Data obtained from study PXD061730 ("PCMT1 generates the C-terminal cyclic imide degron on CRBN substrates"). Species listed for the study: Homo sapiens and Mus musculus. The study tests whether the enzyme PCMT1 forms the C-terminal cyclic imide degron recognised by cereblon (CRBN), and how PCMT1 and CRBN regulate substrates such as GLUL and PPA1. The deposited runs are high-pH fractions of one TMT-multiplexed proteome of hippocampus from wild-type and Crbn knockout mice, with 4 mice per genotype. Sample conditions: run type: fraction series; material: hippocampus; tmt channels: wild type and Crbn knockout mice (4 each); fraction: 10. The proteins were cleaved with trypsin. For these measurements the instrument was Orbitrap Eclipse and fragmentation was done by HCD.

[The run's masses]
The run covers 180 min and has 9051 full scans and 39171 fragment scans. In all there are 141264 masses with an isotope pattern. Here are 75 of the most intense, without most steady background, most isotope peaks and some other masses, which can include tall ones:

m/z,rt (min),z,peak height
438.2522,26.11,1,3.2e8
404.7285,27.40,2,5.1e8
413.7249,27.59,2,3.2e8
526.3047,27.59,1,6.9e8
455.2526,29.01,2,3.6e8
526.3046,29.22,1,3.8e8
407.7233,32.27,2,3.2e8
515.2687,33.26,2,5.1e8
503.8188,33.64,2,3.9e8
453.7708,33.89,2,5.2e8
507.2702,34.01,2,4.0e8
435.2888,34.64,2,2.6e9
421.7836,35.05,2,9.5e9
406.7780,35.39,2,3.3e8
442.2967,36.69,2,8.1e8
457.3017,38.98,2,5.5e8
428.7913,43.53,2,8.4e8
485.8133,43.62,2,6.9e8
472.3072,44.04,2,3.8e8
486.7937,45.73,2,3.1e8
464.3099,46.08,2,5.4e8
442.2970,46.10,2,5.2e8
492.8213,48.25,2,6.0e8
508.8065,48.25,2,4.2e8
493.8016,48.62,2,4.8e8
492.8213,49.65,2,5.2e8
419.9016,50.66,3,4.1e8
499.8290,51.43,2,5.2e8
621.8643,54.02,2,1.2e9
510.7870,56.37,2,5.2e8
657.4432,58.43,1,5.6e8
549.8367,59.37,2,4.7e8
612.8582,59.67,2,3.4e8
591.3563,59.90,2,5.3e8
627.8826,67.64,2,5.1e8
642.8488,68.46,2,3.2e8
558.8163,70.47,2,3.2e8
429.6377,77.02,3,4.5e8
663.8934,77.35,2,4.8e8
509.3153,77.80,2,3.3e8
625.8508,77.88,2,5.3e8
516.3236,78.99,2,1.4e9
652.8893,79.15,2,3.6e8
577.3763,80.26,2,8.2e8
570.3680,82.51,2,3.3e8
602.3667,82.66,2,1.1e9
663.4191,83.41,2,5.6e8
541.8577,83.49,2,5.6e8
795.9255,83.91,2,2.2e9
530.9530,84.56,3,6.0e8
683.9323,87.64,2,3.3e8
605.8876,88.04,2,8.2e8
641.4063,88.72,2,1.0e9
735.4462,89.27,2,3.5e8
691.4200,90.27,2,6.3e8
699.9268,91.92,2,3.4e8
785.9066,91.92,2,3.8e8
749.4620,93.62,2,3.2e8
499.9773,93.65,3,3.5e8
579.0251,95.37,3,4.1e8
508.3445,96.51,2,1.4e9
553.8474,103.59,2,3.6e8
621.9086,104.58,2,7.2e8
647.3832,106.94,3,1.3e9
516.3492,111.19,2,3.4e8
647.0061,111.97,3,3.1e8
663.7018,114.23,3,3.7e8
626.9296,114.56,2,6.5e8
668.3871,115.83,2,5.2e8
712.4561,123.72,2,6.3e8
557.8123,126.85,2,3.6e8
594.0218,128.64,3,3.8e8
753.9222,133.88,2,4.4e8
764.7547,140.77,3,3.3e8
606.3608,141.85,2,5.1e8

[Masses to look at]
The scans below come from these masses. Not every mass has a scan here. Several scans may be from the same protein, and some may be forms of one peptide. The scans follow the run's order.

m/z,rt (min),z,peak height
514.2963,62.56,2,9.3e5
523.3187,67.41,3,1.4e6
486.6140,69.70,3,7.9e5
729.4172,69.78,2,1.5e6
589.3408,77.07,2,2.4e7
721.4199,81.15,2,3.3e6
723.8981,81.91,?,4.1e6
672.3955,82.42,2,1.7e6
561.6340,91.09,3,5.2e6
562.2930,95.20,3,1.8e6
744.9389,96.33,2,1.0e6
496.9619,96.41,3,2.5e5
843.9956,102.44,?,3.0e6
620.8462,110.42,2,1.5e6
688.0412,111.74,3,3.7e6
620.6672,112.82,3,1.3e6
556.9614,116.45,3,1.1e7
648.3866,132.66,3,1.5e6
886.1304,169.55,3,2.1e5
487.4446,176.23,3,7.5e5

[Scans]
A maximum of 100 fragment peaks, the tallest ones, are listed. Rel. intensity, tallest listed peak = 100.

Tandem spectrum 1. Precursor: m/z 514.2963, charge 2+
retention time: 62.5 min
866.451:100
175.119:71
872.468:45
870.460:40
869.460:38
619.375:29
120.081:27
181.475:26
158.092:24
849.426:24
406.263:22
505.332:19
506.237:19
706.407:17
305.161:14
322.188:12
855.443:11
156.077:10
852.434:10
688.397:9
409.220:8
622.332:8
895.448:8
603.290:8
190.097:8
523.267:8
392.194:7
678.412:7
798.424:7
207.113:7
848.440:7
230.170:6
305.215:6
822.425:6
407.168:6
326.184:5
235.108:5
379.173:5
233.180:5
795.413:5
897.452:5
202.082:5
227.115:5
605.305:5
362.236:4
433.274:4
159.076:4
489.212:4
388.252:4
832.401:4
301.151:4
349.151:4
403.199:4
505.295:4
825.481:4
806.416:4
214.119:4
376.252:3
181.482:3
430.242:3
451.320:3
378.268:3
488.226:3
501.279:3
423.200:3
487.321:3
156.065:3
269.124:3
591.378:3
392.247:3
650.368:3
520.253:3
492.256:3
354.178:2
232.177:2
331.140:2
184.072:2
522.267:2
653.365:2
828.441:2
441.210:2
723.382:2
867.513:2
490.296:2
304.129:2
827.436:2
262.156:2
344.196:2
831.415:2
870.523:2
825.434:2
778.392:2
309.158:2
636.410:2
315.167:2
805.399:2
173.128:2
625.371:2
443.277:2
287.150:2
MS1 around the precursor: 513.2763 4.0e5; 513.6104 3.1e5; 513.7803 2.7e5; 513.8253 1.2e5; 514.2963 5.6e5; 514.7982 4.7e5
Fragment matches: 120.081 is imm F, 158.092 is y1-NH3+, 175.119 is y1+, 184.072 is int(GGS-H2O), 202.082 is int(GGS), 214.119 is int(VGG), 301.151 is int(VGGS), 305.161 is y2-NH3+, 305.215 is intact tag, 322.188 is y2+, 349.151 is int(GGSF), 378.268 is a1+, 392.194 is y3-NH3+, 406.263 is b1+, 409.220 is y3+, 487.321 is b2-H2O+, 505.295 is precursor-H2O++, 505.332 is b2+, 506.237 is y5-NH3+, 523.267 is y5+, 591.378 is a4+, 605.305 is y6-NH3+, 619.375 is b4+, 622.332 is y6+, 678.412 is a5+, 688.397 is b5-H2O+, 706.407 is b5+
Rank 1: (+304.21)-TVGGSFR (prob. 95%)
Source protein: LisH domain-containing protein ARMC9 (ARMC9, Q7Z3E5, Homo sapiens)

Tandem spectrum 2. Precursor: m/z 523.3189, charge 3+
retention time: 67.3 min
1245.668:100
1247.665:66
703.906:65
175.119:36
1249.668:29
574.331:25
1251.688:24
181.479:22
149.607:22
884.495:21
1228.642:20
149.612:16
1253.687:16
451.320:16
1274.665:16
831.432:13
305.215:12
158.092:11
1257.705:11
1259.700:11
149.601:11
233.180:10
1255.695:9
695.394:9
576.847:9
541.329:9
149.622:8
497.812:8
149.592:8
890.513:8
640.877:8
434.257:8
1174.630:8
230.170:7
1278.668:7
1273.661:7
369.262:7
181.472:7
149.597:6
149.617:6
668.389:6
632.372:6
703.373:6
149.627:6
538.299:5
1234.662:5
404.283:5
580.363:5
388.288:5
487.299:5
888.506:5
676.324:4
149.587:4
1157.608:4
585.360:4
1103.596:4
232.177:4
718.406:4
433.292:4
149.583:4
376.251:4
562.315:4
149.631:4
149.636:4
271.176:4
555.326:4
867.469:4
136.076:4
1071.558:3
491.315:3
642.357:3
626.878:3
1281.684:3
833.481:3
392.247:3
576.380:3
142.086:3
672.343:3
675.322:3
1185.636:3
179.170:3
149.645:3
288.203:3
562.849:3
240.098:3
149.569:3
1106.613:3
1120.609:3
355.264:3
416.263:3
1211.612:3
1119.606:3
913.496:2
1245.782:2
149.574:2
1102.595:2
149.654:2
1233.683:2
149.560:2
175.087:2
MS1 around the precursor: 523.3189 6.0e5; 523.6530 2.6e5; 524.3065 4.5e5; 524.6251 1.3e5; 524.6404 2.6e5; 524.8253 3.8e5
Fragment matches: 158.092 is y1-NH3+, 175.119 is y1+, 271.176 is y2-NH3+, 288.203 is y2+, 305.215 is intact tag, 369.262 is b1++, 416.263 is y3+, 433.292 is b2++, 487.299 is y4+, 497.812 is b3++, 541.329 is b4++, 574.331 is y5+, 576.847 is b5++, 640.877 is b6++, 703.373 is y6+, 831.432 is y7+
Rank 1: (+304.21)-K(+304.21)QESAQLR (prob. 99%)
Source protein: FYVE and coiled-coil domain-containing protein 1 (Fyco1, Q8VDC1)

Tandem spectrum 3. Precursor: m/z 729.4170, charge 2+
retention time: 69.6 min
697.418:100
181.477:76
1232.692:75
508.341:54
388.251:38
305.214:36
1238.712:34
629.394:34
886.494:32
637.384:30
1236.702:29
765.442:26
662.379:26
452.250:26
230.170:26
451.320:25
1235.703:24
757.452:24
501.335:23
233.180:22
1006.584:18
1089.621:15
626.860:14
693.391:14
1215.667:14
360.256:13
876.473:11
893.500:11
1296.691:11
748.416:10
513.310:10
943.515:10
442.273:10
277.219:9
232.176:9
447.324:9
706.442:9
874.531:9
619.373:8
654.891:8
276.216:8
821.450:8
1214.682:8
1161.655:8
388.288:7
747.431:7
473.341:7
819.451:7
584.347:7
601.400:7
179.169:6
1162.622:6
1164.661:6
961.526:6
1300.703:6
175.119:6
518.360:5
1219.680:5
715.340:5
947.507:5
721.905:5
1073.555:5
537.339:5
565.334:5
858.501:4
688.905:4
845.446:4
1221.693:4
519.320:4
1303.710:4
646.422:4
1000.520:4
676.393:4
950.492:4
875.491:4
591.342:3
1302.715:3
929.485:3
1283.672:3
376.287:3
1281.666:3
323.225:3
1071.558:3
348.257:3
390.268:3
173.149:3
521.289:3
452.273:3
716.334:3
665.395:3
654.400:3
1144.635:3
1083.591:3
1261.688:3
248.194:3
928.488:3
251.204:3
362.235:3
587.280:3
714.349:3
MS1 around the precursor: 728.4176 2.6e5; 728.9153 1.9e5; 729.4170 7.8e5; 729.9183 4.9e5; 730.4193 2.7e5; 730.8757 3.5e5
Fragment matches: 305.214 is intact tag, 451.320 is y1+, 452.250 is b1+, 501.335 is b2-CH4SO+, 508.341 is y2+, 537.339 is a2+, 565.334 is b2+, 619.373 is y3-H2O+, 629.394 is b3-CH4SO+, 637.384 is y3+, 665.395 is a3+, 693.391 is b3+, 697.418 is precursor-CH4SO++, 747.431 is y4-H2O+, 748.416 is y4-NH3+, 757.452 is b4-CH4SO+, 765.442 is y4+, 821.450 is b4+, 875.491 is y5-H2O+, 876.473 is y5-NH3+, 886.494 is b5-CH4SO+, 893.500 is y5+, 943.515 is b6-CH4SO+, 950.492 is b5+, 1006.584 is y6+
Rank 1: (+304.21)-M(+15.99)LQQEGK(+304.21) (prob. 99%)
Source protein: Pyrroline-5-carboxylate reductase 3 (Pycr3, Q9DCC4)

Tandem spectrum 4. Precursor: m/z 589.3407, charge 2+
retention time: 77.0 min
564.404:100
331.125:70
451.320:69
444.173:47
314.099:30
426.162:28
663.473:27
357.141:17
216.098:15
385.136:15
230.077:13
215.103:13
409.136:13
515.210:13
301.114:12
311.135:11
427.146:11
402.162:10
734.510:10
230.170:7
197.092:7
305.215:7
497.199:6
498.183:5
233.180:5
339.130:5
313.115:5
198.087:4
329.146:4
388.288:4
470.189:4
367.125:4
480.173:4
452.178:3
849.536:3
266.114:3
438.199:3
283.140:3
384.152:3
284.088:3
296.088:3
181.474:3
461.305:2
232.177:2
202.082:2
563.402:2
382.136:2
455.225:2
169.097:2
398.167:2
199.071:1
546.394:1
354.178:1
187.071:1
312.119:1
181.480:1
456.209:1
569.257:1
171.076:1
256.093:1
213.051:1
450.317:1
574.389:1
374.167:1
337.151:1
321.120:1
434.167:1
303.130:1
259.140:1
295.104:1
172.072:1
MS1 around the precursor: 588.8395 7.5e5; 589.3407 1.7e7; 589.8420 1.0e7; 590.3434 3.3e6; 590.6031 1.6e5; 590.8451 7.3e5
Fragment matches: 187.071 is int(DA), 197.092 is b2-H2O+, 198.087 is int(TN-H2O), 202.082 is int(ND-CO), 215.103 is b2+, 216.098 is int(TN), 230.077 is int(ND), 301.114 is int(NDA), 305.215 is intact tag, 311.135 is b3-H2O+, 312.119 is b3-NH3+, 313.115 is int(TND-H2O), 329.146 is b3+, 331.125 is int(TND), 402.162 is int(TNDA), 426.162 is b4-H2O+, 427.146 is b4-NH3+, 444.173 is b4+, 451.320 is y1+, 497.199 is b5-H2O+, 498.183 is b5-NH3+, 515.210 is b5+, 546.394 is y2-H2O+, 564.404 is y2+, 663.473 is y3+, 734.510 is y4+, 849.536 is y5+
Rank 1: (+42.01)-ATNDAVLK(+304.21) (prob. 99%)
Source protein: Aminoacyl tRNA synthase complex-interacting multifunctional protein 1 (Aimp1, P31230)

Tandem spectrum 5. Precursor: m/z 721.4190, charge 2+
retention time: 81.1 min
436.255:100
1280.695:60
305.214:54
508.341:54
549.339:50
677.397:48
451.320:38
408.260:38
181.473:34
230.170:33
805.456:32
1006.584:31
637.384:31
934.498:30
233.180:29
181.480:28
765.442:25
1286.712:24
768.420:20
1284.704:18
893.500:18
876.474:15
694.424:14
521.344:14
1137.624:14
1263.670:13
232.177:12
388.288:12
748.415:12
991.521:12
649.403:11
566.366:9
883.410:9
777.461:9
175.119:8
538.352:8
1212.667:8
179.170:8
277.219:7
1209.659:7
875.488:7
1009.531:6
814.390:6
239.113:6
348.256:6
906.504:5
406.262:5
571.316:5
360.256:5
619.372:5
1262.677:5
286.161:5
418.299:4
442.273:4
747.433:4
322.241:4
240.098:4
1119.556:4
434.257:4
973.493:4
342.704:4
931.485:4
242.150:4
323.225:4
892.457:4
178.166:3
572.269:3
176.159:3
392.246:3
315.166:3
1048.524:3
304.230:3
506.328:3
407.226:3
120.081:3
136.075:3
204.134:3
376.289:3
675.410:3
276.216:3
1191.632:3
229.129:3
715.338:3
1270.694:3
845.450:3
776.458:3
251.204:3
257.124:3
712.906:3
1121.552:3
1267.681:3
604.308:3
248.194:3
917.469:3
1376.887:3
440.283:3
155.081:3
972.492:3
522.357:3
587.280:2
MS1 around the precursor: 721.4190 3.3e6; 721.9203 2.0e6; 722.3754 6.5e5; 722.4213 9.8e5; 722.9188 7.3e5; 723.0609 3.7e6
Relative to scan 3, this peptide measures about 16.00 Da lighter. Recurring here: that scan's y1+, y2+, y3+, y4+, y5+ and y6+. Moved by the same mass: that scan's b1+ to 436.255, b2+ to 549.339, b3+ to 677.397, b4+ to 805.456, b5+ to 934.498.
Fragment matches: 229.129 is int(QQ-CO), 242.150 is int(LQ), 257.124 is int(QQ), 305.214 is intact tag, 408.260 is a1+, 436.255 is b1+, 451.320 is y1+, 508.341 is y2+, 521.344 is a2+, 549.339 is b2+, 619.372 is y3-H2O+, 637.384 is y3+, 649.403 is a3+, 677.397 is b3+, 712.906 is precursor-NH3++, 747.433 is y4-H2O+, 748.415 is y4-NH3+, 765.442 is y4+, 777.461 is a4+, 805.456 is b4+, 875.488 is y5-H2O+, 876.474 is y5-NH3+, 893.500 is y5+, 906.504 is a5+, 917.469 is b5-NH3+, 934.498 is b5+, 991.521 is b6+, 1006.584 is y6+
Rank 1: (+304.21)-MLQQEGK(+304.21) (prob. 99%)
Source protein: Pyrroline-5-carboxylate reductase 3 (Pycr3, Q9DCC4)

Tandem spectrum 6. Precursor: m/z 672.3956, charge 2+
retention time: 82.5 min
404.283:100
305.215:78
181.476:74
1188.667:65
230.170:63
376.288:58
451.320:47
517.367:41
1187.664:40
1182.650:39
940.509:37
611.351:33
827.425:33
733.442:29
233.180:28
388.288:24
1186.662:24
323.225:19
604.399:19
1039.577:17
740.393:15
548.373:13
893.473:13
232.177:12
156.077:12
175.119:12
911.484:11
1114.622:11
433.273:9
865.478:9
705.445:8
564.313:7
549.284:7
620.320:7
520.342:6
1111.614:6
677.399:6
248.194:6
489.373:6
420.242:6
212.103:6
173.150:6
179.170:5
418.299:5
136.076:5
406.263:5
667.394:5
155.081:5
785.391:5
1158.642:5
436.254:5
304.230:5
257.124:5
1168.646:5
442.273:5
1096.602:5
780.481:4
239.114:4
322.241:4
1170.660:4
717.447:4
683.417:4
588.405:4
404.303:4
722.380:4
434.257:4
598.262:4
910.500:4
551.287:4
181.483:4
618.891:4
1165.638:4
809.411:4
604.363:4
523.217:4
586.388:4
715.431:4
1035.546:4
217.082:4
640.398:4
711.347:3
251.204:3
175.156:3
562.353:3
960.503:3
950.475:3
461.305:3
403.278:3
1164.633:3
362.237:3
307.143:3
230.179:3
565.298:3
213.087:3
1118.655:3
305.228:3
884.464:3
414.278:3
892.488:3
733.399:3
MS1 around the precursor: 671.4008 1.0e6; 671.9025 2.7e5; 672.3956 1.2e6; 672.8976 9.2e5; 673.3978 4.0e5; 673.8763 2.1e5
Fragment matches: 305.215 is intact tag, 376.288 is a1+, 404.283 is b1+, 451.320 is y1+, 461.305 is b2+, 562.353 is b3+, 865.478 is y5-H2O+, 893.473 is b6+, 940.509 is y6+
Rank 1: (+304.21)-VGTMAEK(+304.21) (prob. 60%) or none of these (prob. 40%)
Source protein: Isoform 4 of Four and a half LIM domains protein 1 (FHL1, Q13642-4, Homo sapiens) (or a close relative), if the peptide is right

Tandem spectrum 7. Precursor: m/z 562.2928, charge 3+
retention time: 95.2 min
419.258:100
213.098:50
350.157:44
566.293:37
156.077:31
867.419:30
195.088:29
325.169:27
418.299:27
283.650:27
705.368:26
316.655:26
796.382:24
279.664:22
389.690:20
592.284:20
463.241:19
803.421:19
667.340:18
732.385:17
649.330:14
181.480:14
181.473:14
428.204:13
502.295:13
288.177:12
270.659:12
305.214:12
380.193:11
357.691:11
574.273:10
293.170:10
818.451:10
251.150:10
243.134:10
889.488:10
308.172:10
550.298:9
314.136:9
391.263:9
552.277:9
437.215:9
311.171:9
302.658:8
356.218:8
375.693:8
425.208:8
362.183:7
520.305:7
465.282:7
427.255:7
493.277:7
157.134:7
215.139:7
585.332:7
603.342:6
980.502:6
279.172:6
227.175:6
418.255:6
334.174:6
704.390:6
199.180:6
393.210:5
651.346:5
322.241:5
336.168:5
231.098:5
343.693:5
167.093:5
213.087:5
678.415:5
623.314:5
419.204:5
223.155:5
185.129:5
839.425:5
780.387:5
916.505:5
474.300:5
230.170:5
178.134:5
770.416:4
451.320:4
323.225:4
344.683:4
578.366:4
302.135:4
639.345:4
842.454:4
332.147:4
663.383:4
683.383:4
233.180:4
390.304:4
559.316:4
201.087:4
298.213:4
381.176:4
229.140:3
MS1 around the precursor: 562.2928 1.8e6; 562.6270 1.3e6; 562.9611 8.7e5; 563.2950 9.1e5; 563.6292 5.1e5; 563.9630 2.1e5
Fragment matches: 156.077 is y1+, 195.088 is y2-H2O+, 213.098 is y2+, 298.213 is int(ALL), 302.135 is int(TEA), 305.214 is intact tag, 308.172 is int(LHG), 332.147 is y3-H2O+, 350.157 is y3+, 356.218 is int(LLE), 362.183 is int(ELH-H2O), 380.193 is int(ELH), 391.263 is a1+, 419.258 is b1+, 427.255 is int(EALL), 437.215 is int(ELHG), 463.241 is y4+, 493.277 is int(LELH), 502.295 is b2-CH4SO+, 566.293 is b2+, 574.273 is y5-H2O+, 592.284 is y5+, 603.342 is b3-CH4SO+, 639.345 is a3+, 649.330 is b3-H2O+, 667.340 is b3+, 705.368 is y6+, 732.385 is b4-CH4SO+, 796.382 is b4+, 803.421 is b5-CH4SO+, 818.451 is y7+, 839.425 is a5+, 867.419 is b5+, 889.488 is y8+, 916.505 is b6-CH4SO+, 980.502 is b6+
Rank 1: (+304.21)-NM(+15.99)TEALLELHGH (prob. 99%)
Source protein: Coronin-2B (Coro2b, Q8BH44)

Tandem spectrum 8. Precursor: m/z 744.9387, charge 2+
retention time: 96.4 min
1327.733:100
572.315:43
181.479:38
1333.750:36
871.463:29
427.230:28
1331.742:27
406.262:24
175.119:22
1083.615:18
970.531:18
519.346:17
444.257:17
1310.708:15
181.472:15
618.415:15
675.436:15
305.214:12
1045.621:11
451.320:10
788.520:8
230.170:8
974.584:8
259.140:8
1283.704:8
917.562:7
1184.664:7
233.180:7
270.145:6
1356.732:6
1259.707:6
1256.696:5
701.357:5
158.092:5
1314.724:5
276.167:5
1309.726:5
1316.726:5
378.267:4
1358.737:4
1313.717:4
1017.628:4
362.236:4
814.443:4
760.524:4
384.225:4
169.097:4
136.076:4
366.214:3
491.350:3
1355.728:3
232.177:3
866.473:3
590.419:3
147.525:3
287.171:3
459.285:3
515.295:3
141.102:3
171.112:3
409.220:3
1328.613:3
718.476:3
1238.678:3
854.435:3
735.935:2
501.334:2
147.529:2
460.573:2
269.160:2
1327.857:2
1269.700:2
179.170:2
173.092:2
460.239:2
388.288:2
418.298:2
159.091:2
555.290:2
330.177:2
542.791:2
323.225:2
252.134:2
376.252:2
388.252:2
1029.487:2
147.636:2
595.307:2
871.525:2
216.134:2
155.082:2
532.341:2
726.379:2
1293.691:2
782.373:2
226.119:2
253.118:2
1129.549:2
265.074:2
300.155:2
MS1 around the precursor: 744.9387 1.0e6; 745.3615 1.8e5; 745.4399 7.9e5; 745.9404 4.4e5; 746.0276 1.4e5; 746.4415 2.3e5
Fragment matches: 141.102 is int(AP-CO), 155.082 is int(AT-H2O), 158.092 is y1-NH3+, 169.097 is int(AP), 171.112 is int(GL), 173.092 is int(AT), 175.119 is y1+, 226.119 is int(GAP), 252.134 is int(PAT-H2O), 259.140 is y2-NH3+, 270.145 is int(PAT), 276.167 is y2+, 300.155 is int(GLE), 305.214 is intact tag, 330.177 is y3-NH3+, 378.267 is a1+, 406.262 is b1+, 427.230 is y4-NH3+, 444.257 is y4+, 491.350 is a2+, 501.334 is b2-H2O+, 515.295 is y5+, 519.346 is b2+, 555.290 is y6-NH3+, 572.315 is y6+, 590.419 is a3+, 618.415 is b3+, 675.436 is b4+, 701.357 is y7+, 735.935 is precursor-H2O++, 760.524 is a5+, 788.520 is b5+, 814.443 is y8+, 854.435 is y9-NH3+, 871.463 is y9+, 917.562 is b6+, 970.531 is y10+, 974.584 is b7+, 1017.628 is a8+, 1045.621 is b8+, 1083.615 is y11+
Rank 1: (+304.21)-TLVGLEGAPATR (prob. 99%)
Source protein: Transmembrane protein 151B (Tmem151b, Q68FE7)

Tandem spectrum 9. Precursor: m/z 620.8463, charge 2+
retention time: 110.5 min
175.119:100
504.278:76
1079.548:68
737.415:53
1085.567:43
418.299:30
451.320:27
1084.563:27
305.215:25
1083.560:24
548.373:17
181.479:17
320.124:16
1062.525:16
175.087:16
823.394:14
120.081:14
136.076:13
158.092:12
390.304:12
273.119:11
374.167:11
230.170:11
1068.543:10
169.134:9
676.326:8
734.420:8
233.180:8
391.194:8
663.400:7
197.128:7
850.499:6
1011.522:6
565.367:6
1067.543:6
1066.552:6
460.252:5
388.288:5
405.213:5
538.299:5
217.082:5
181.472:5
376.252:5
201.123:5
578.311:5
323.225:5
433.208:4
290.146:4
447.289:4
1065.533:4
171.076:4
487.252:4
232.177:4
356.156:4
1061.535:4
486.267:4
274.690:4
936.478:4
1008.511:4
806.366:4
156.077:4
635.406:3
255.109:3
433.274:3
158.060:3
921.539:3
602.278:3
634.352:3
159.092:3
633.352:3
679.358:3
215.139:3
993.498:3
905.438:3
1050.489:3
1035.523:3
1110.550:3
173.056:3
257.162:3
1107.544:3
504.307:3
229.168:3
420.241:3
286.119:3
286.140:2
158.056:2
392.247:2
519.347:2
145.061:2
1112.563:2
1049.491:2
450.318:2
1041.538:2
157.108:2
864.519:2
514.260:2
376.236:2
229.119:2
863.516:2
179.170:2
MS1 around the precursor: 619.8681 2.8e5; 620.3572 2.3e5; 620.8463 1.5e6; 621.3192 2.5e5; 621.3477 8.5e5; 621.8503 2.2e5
Fragment matches: 120.081 is imm F, 157.108 is y1-H2O+, 158.092 is y1-NH3+, 175.119 is y1+, 273.119 is y2-NH3+, 286.140 is int(GDI), 290.146 is y2+, 305.215 is intact tag, 320.124 is int(FGD), 374.167 is y3-NH3+, 390.304 is a1+, 391.194 is y3+, 418.299 is b1+, 433.208 is int(FGDI), 486.267 is y4-H2O+, 487.252 is y4-NH3+, 504.278 is y4+, 565.367 is b2+, 602.278 is y5-NH3+, 676.326 is y6+, 737.415 is b4+, 806.366 is y7-NH3+, 823.394 is y7+, 850.499 is b5+
Rank 1: (+304.21)-LFGDITDR (prob. 99%)
Source protein: Phosphorylase b kinase regulatory subunit alpha, liver isoform (Phka2, Q8BWJ3)

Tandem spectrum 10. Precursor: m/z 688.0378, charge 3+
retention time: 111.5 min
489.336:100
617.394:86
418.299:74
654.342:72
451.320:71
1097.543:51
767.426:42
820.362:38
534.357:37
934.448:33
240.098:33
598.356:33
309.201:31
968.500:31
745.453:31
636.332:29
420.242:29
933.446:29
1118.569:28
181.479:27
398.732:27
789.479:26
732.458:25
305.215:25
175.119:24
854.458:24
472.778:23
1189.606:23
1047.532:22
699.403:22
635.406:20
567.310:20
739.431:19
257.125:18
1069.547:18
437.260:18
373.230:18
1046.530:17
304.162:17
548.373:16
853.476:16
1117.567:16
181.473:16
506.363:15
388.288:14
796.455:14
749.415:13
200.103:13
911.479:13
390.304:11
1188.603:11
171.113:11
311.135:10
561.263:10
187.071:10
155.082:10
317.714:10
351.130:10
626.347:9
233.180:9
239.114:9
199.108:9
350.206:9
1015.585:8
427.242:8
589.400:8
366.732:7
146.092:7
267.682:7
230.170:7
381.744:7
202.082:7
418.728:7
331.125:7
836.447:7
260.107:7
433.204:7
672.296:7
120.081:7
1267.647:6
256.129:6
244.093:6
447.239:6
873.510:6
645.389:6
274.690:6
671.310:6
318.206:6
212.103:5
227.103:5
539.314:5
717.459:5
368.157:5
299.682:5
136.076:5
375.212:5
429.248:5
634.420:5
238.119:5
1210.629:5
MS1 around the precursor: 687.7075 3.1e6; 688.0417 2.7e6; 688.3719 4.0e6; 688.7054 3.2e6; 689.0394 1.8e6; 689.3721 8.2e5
Fragment matches: 175.119 is y1+, 304.162 is y2+, 305.215 is intact tag, 390.304 is a1+, 418.299 is b1+, 433.204 is y3+, 489.336 is b2+, 561.263 is y4+, 589.400 is a3+, 617.394 is b3+, 671.310 is y5-H2O+, 672.296 is y5-NH3+, 717.459 is a4+, 745.453 is b4+, 820.362 is y6+, 873.510 is b5+, 933.446 is y7+, 934.448 is y7+ iso1, 1015.585 is b7+, 1046.530 is y8+, 1047.532 is y8+ iso1, 1117.567 is y9+, 1118.569 is y9+ iso1, 1188.603 is y10+, 1189.606 is y10+ iso1
Rank 1: (+304.21)-LAQQQAALLMQQEER isolated at M+1 (prob. 90%)
Source protein: Splicing factor 3B subunit 2 (Sf3b2, Q3UJB0)

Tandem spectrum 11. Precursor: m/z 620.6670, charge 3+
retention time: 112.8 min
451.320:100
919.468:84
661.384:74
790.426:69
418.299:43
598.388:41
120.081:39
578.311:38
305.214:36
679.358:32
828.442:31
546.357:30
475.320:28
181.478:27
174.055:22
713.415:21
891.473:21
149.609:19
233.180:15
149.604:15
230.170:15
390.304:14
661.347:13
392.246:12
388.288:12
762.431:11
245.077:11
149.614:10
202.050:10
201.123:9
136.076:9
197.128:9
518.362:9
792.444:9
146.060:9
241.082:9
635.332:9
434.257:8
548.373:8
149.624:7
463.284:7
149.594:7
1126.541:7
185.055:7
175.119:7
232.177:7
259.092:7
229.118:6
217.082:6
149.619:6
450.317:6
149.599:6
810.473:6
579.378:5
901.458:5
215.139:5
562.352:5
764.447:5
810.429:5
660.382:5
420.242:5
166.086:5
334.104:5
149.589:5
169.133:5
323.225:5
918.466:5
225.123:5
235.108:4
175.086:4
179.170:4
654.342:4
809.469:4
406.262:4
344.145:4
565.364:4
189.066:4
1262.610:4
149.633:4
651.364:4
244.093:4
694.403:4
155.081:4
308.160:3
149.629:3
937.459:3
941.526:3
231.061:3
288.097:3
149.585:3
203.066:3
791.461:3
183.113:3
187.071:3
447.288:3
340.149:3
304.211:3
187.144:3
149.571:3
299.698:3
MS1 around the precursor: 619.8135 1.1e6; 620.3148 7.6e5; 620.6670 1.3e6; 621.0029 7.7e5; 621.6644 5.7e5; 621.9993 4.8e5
Fragment matches: 120.081 is imm F, 187.071 is int(AD), 201.123 is int(ID-CO), 203.066 is int(DD-CO), 217.082 is int(DE-CO), 229.118 is int(ID), 231.061 is int(DD), 241.082 is int(EE-H2O), 244.093 is int(GAD), 245.077 is int(DE), 259.092 is int(EE), 299.698 is y2++, 305.214 is intact tag, 344.145 is int(IDD), 390.304 is a1+, 418.299 is b1+, 451.320 is y1+, 475.320 is b2+, 518.362 is a3+, 546.357 is b3+, 598.388 is y2+, 661.384 is b4+, 713.415 is y3+, 762.431 is a5+, 790.426 is b5+, 810.429 is y4-H2O+, 828.442 is y4+, 891.473 is a6+, 901.458 is b6-H2O+, 919.468 is b6+, 941.526 is y5+, 1262.610 is b9+
Rank 1: (+304.21)-IGADEEIDDFK(+304.21) (prob. 99%)
Source protein: Peptidyl-prolyl cis-trans isomerase-like 4 (Ppil4, Q9CXG3)

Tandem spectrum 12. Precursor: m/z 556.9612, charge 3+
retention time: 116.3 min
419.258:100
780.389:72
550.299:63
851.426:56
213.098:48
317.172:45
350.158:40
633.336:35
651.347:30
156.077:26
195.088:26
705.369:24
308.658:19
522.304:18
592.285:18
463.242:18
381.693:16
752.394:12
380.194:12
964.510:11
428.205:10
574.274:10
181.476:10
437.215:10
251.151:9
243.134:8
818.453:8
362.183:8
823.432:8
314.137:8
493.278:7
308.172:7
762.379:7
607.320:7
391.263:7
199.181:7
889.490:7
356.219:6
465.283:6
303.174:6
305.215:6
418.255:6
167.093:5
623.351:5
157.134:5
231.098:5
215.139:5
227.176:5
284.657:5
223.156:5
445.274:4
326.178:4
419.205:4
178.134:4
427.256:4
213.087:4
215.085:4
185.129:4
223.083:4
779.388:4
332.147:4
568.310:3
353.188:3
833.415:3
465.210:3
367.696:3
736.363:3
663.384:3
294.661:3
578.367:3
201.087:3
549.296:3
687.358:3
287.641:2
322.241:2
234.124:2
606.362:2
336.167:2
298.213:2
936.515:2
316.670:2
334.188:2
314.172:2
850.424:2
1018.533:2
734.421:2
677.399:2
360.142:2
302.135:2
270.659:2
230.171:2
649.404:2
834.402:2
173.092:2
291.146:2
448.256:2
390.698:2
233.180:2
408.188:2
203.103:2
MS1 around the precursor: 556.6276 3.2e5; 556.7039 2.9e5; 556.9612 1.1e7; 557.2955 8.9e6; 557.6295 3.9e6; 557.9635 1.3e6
Against scan 7, the neutral mass is about 15.99 Da lighter. Recurring here: scan 7's y1+, y2+, y3+, y4+, y5+, y6+, y7+ and y8+. Moved by the same mass: scan 7's b2+ to 550.299, b3+ to 651.347, b4+ to 780.389, b5+ to 851.426, b6+ to 964.510.
Fragment matches: 156.077 is y1+, 157.134 is int(AL-CO), 173.092 is int(EA-CO), 185.129 is int(AL), 195.088 is y2-H2O+, 199.181 is int(LL-CO), 201.087 is int(EA), 203.103 is int(TE-CO), 213.087 is int(TE-H2O), 213.098 is y2+, 215.139 is int(LE-CO), 223.156 is int(LH-CO), 227.176 is int(LL), 231.098 is int(TE), 243.134 is int(LE), 251.151 is int(LH), 287.641 is y5-H2O++, 298.213 is int(ALL), 302.135 is int(TEA), 305.215 is intact tag, 308.172 is int(LHG), 314.172 is int(EAL), 332.147 is y3-H2O+, 350.158 is y3+, 353.188 is y6++, 356.219 is int(LLE), 362.183 is int(ELH-H2O), 380.194 is int(ELH), 391.263 is a1+, 419.258 is b1+, 427.256 is int(EALL), 437.215 is int(ELHG), 463.242 is y4+, 493.278 is int(LELH), 522.304 is a2+, 550.299 is b2+, 574.274 is y5-H2O+, 592.285 is y5+, 623.351 is a3+, 633.336 is b3-H2O+, 651.347 is b3+, 687.358 is y6-H2O+, 705.369 is y6+, 752.394 is a4+, 762.379 is b4-H2O+, 780.389 is b4+, 818.453 is y7+, 823.432 is a5+, 833.415 is b5-H2O+, 834.402 is b5-NH3+, 851.426 is b5+, 889.490 is y8+, 936.515 is a6+, 964.510 is b6+, 1018.533 is y9+
Rank 1: (+304.21)-NMTEALLELHGH (prob. 99%)
Source protein: Coronin-2B (Coro2b, Q8BH44)

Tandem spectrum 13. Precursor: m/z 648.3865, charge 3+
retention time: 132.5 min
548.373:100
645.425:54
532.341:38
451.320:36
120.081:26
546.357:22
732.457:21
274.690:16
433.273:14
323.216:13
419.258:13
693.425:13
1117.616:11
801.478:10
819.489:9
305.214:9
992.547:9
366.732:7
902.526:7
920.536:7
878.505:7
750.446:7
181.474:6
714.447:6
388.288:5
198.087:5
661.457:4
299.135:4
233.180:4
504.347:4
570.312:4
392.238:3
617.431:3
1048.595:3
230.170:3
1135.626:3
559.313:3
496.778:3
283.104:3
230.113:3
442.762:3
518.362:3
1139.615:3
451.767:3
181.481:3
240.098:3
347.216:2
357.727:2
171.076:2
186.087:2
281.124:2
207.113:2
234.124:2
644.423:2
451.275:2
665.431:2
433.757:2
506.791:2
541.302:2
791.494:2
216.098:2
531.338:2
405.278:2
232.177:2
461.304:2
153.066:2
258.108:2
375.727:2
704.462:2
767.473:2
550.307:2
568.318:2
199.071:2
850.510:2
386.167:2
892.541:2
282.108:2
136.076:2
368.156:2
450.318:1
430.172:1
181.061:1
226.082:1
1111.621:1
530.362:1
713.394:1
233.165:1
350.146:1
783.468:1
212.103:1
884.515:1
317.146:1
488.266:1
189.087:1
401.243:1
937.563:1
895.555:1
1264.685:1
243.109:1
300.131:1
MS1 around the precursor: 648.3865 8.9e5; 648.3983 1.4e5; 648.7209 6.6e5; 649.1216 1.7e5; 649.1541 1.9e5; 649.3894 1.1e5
Fragment matches: 120.081 is imm F, 171.076 is int(ST-H2O), 189.087 is int(ST), 198.087 is int(QS-H2O), 212.103 is int(TQ-H2O), 216.098 is int(QS), 230.113 is int(TQ), 274.690 is y2++, 299.135 is int(STQ-H2O), 305.214 is intact tag, 317.146 is int(STQ), 419.258 is b1+, 451.320 is y1+, 504.347 is a2+, 530.362 is y2-H2O+, 532.341 is b2+, 548.373 is y2+, 617.431 is a3+, 645.425 is b3+, 661.457 is y3+, 704.462 is a4+, 714.447 is b4-H2O+, 732.457 is b4+, 791.494 is y4-NH3+, 801.478 is b5-H2O+, 819.489 is b5+, 892.541 is a6+, 895.555 is y5+, 902.526 is b6-H2O+, 920.536 is b6+, 1048.595 is b7+, 1117.616 is b8-H2O+, 1135.626 is b8+, 1264.685 is b9-H2O+
Rank 1: (+304.21)-NLLSSTQSFIPK(+304.21) (prob. 99%)
Source protein: Regulation of nuclear pre-mRNA domain-containing protein 2 (Rprd2, Q6NXI6)

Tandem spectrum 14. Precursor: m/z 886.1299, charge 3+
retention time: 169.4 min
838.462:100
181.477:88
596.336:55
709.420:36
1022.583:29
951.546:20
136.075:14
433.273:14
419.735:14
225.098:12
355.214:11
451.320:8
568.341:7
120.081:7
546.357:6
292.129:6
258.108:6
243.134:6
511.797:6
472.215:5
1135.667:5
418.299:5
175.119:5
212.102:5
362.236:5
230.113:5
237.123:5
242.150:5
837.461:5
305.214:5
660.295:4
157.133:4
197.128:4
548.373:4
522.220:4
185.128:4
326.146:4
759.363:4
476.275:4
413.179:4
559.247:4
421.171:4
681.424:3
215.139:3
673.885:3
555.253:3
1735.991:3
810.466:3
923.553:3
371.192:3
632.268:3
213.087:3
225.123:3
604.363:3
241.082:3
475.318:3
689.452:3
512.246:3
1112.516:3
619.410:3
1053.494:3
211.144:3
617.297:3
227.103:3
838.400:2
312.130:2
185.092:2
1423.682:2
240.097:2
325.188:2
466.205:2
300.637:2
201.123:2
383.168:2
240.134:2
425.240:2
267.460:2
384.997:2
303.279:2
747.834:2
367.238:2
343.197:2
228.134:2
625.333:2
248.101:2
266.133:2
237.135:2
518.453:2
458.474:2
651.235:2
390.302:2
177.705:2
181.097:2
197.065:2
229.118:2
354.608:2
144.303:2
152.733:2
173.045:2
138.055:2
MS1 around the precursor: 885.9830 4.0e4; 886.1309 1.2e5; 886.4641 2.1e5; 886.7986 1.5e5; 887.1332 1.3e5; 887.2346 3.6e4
Fragment matches: 136.075 is imm Y, 157.133 is int(LA-CO), 185.128 is int(LA), 201.123 is int(VT), 215.139 is int(IE-CO), 225.098 is int(SH), 225.123 is int(IE-H2O), 230.113 is y3-H2O+, 240.097 is int(QE-H2O), 242.150 is int(LQ), 243.134 is int(IE), 258.108 is int(QE), 292.129 is int(YQ), 305.214 is intact tag, 312.130 is int(SHS), 325.188 is int(LQT-H2O), 326.146 is int(TSH), 343.197 is int(LQT), 362.236 is b1+, 371.192 is int(QEI), 383.168 is int(SHSA), 413.179 is int(TSHS), 421.171 is int(YQE), 433.273 is b2+, 472.215 is y5+, 522.220 is int(TYQE), 559.247 is y6+, 568.341 is a3+, 596.336 is b3+, 660.295 is y7+, 681.424 is a4+, 709.420 is b4+, 759.363 is y8+, 810.466 is a5+, 838.462 is b5+, 923.553 is a6+, 951.546 is b6+, 1022.583 is b7+, 1112.516 is y11-NH3+, 1135.667 is b8+
Rank 1: (+304.21)-GAYIELALQTYQEIVTSHSAAS (prob. 99%)
Source protein: Small ribosomal subunit protein mS22 (Mrps22, Q9CXW2)

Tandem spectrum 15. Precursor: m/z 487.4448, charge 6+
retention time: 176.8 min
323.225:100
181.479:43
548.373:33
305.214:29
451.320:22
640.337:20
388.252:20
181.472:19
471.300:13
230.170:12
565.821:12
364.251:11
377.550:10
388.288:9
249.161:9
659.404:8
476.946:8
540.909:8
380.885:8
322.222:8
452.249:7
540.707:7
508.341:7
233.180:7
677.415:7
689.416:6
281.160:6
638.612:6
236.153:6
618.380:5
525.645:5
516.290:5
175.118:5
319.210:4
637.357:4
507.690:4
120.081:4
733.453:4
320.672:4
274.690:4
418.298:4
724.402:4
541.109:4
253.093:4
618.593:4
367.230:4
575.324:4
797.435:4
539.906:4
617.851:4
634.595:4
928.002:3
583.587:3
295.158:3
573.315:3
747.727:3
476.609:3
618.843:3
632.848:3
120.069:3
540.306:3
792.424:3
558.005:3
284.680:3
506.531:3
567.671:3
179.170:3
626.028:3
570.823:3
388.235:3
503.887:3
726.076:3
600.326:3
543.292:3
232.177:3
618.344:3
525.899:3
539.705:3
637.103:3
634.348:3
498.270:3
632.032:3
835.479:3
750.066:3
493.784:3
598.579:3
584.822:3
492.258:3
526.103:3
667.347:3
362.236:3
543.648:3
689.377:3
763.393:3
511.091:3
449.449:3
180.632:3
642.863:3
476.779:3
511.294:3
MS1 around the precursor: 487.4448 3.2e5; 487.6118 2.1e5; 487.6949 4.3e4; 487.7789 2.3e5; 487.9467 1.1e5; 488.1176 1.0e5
Fragment matches: no ion series assigned
Rank 1: none found

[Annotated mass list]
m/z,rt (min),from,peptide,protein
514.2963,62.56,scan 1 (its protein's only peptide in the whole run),(+304.21)-TVGGSFR,ARMC9 (rests on one peptide)
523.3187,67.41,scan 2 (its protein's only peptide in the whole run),(+304.21)-K(+304.21)QESAQLR,Fyco1 (rests on one peptide)
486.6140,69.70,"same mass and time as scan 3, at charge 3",(+304.21)-M(+15.99)LQQEGK(+304.21),Pycr3
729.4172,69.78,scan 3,(+304.21)-M(+15.99)LQQEGK(+304.21),Pycr3
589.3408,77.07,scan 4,(+42.01)-ATNDAVLK(+304.21),Aimp1
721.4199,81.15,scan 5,(+304.21)-MLQQEGK(+304.21),Pycr3
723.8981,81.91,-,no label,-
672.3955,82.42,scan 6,(+304.21)-VGTMAEK(+304.21) (uncertain),"FHL1 (or a close relative), if the peptide is right"
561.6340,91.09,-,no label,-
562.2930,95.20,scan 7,(+304.21)-NM(+15.99)TEALLELHGH,Coro2b
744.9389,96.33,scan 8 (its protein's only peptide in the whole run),(+304.21)-TLVGLEGAPATR,Tmem151b (rests on one peptide)
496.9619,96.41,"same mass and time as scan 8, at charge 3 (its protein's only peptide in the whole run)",(+304.21)-TLVGLEGAPATR,Tmem151b (rests on one peptide)
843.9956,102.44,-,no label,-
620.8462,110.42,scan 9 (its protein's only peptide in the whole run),(+304.21)-LFGDITDR,Phka2 (rests on one peptide)
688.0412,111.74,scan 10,(+304.21)-LAQQQAALLMQQEER isolated at M+1,Sf3b2
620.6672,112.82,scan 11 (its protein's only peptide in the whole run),(+304.21)-IGADEEIDDFK(+304.21),Ppil4 (rests on one peptide)
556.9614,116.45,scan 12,(+304.21)-NMTEALLELHGH,Coro2b
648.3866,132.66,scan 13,(+304.21)-NLLSSTQSFIPK(+304.21),Rprd2
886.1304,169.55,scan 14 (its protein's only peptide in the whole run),(+304.21)-GAYIELALQTYQEIVTSHSAAS,Mrps22 (rests on one peptide)
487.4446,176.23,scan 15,no label,-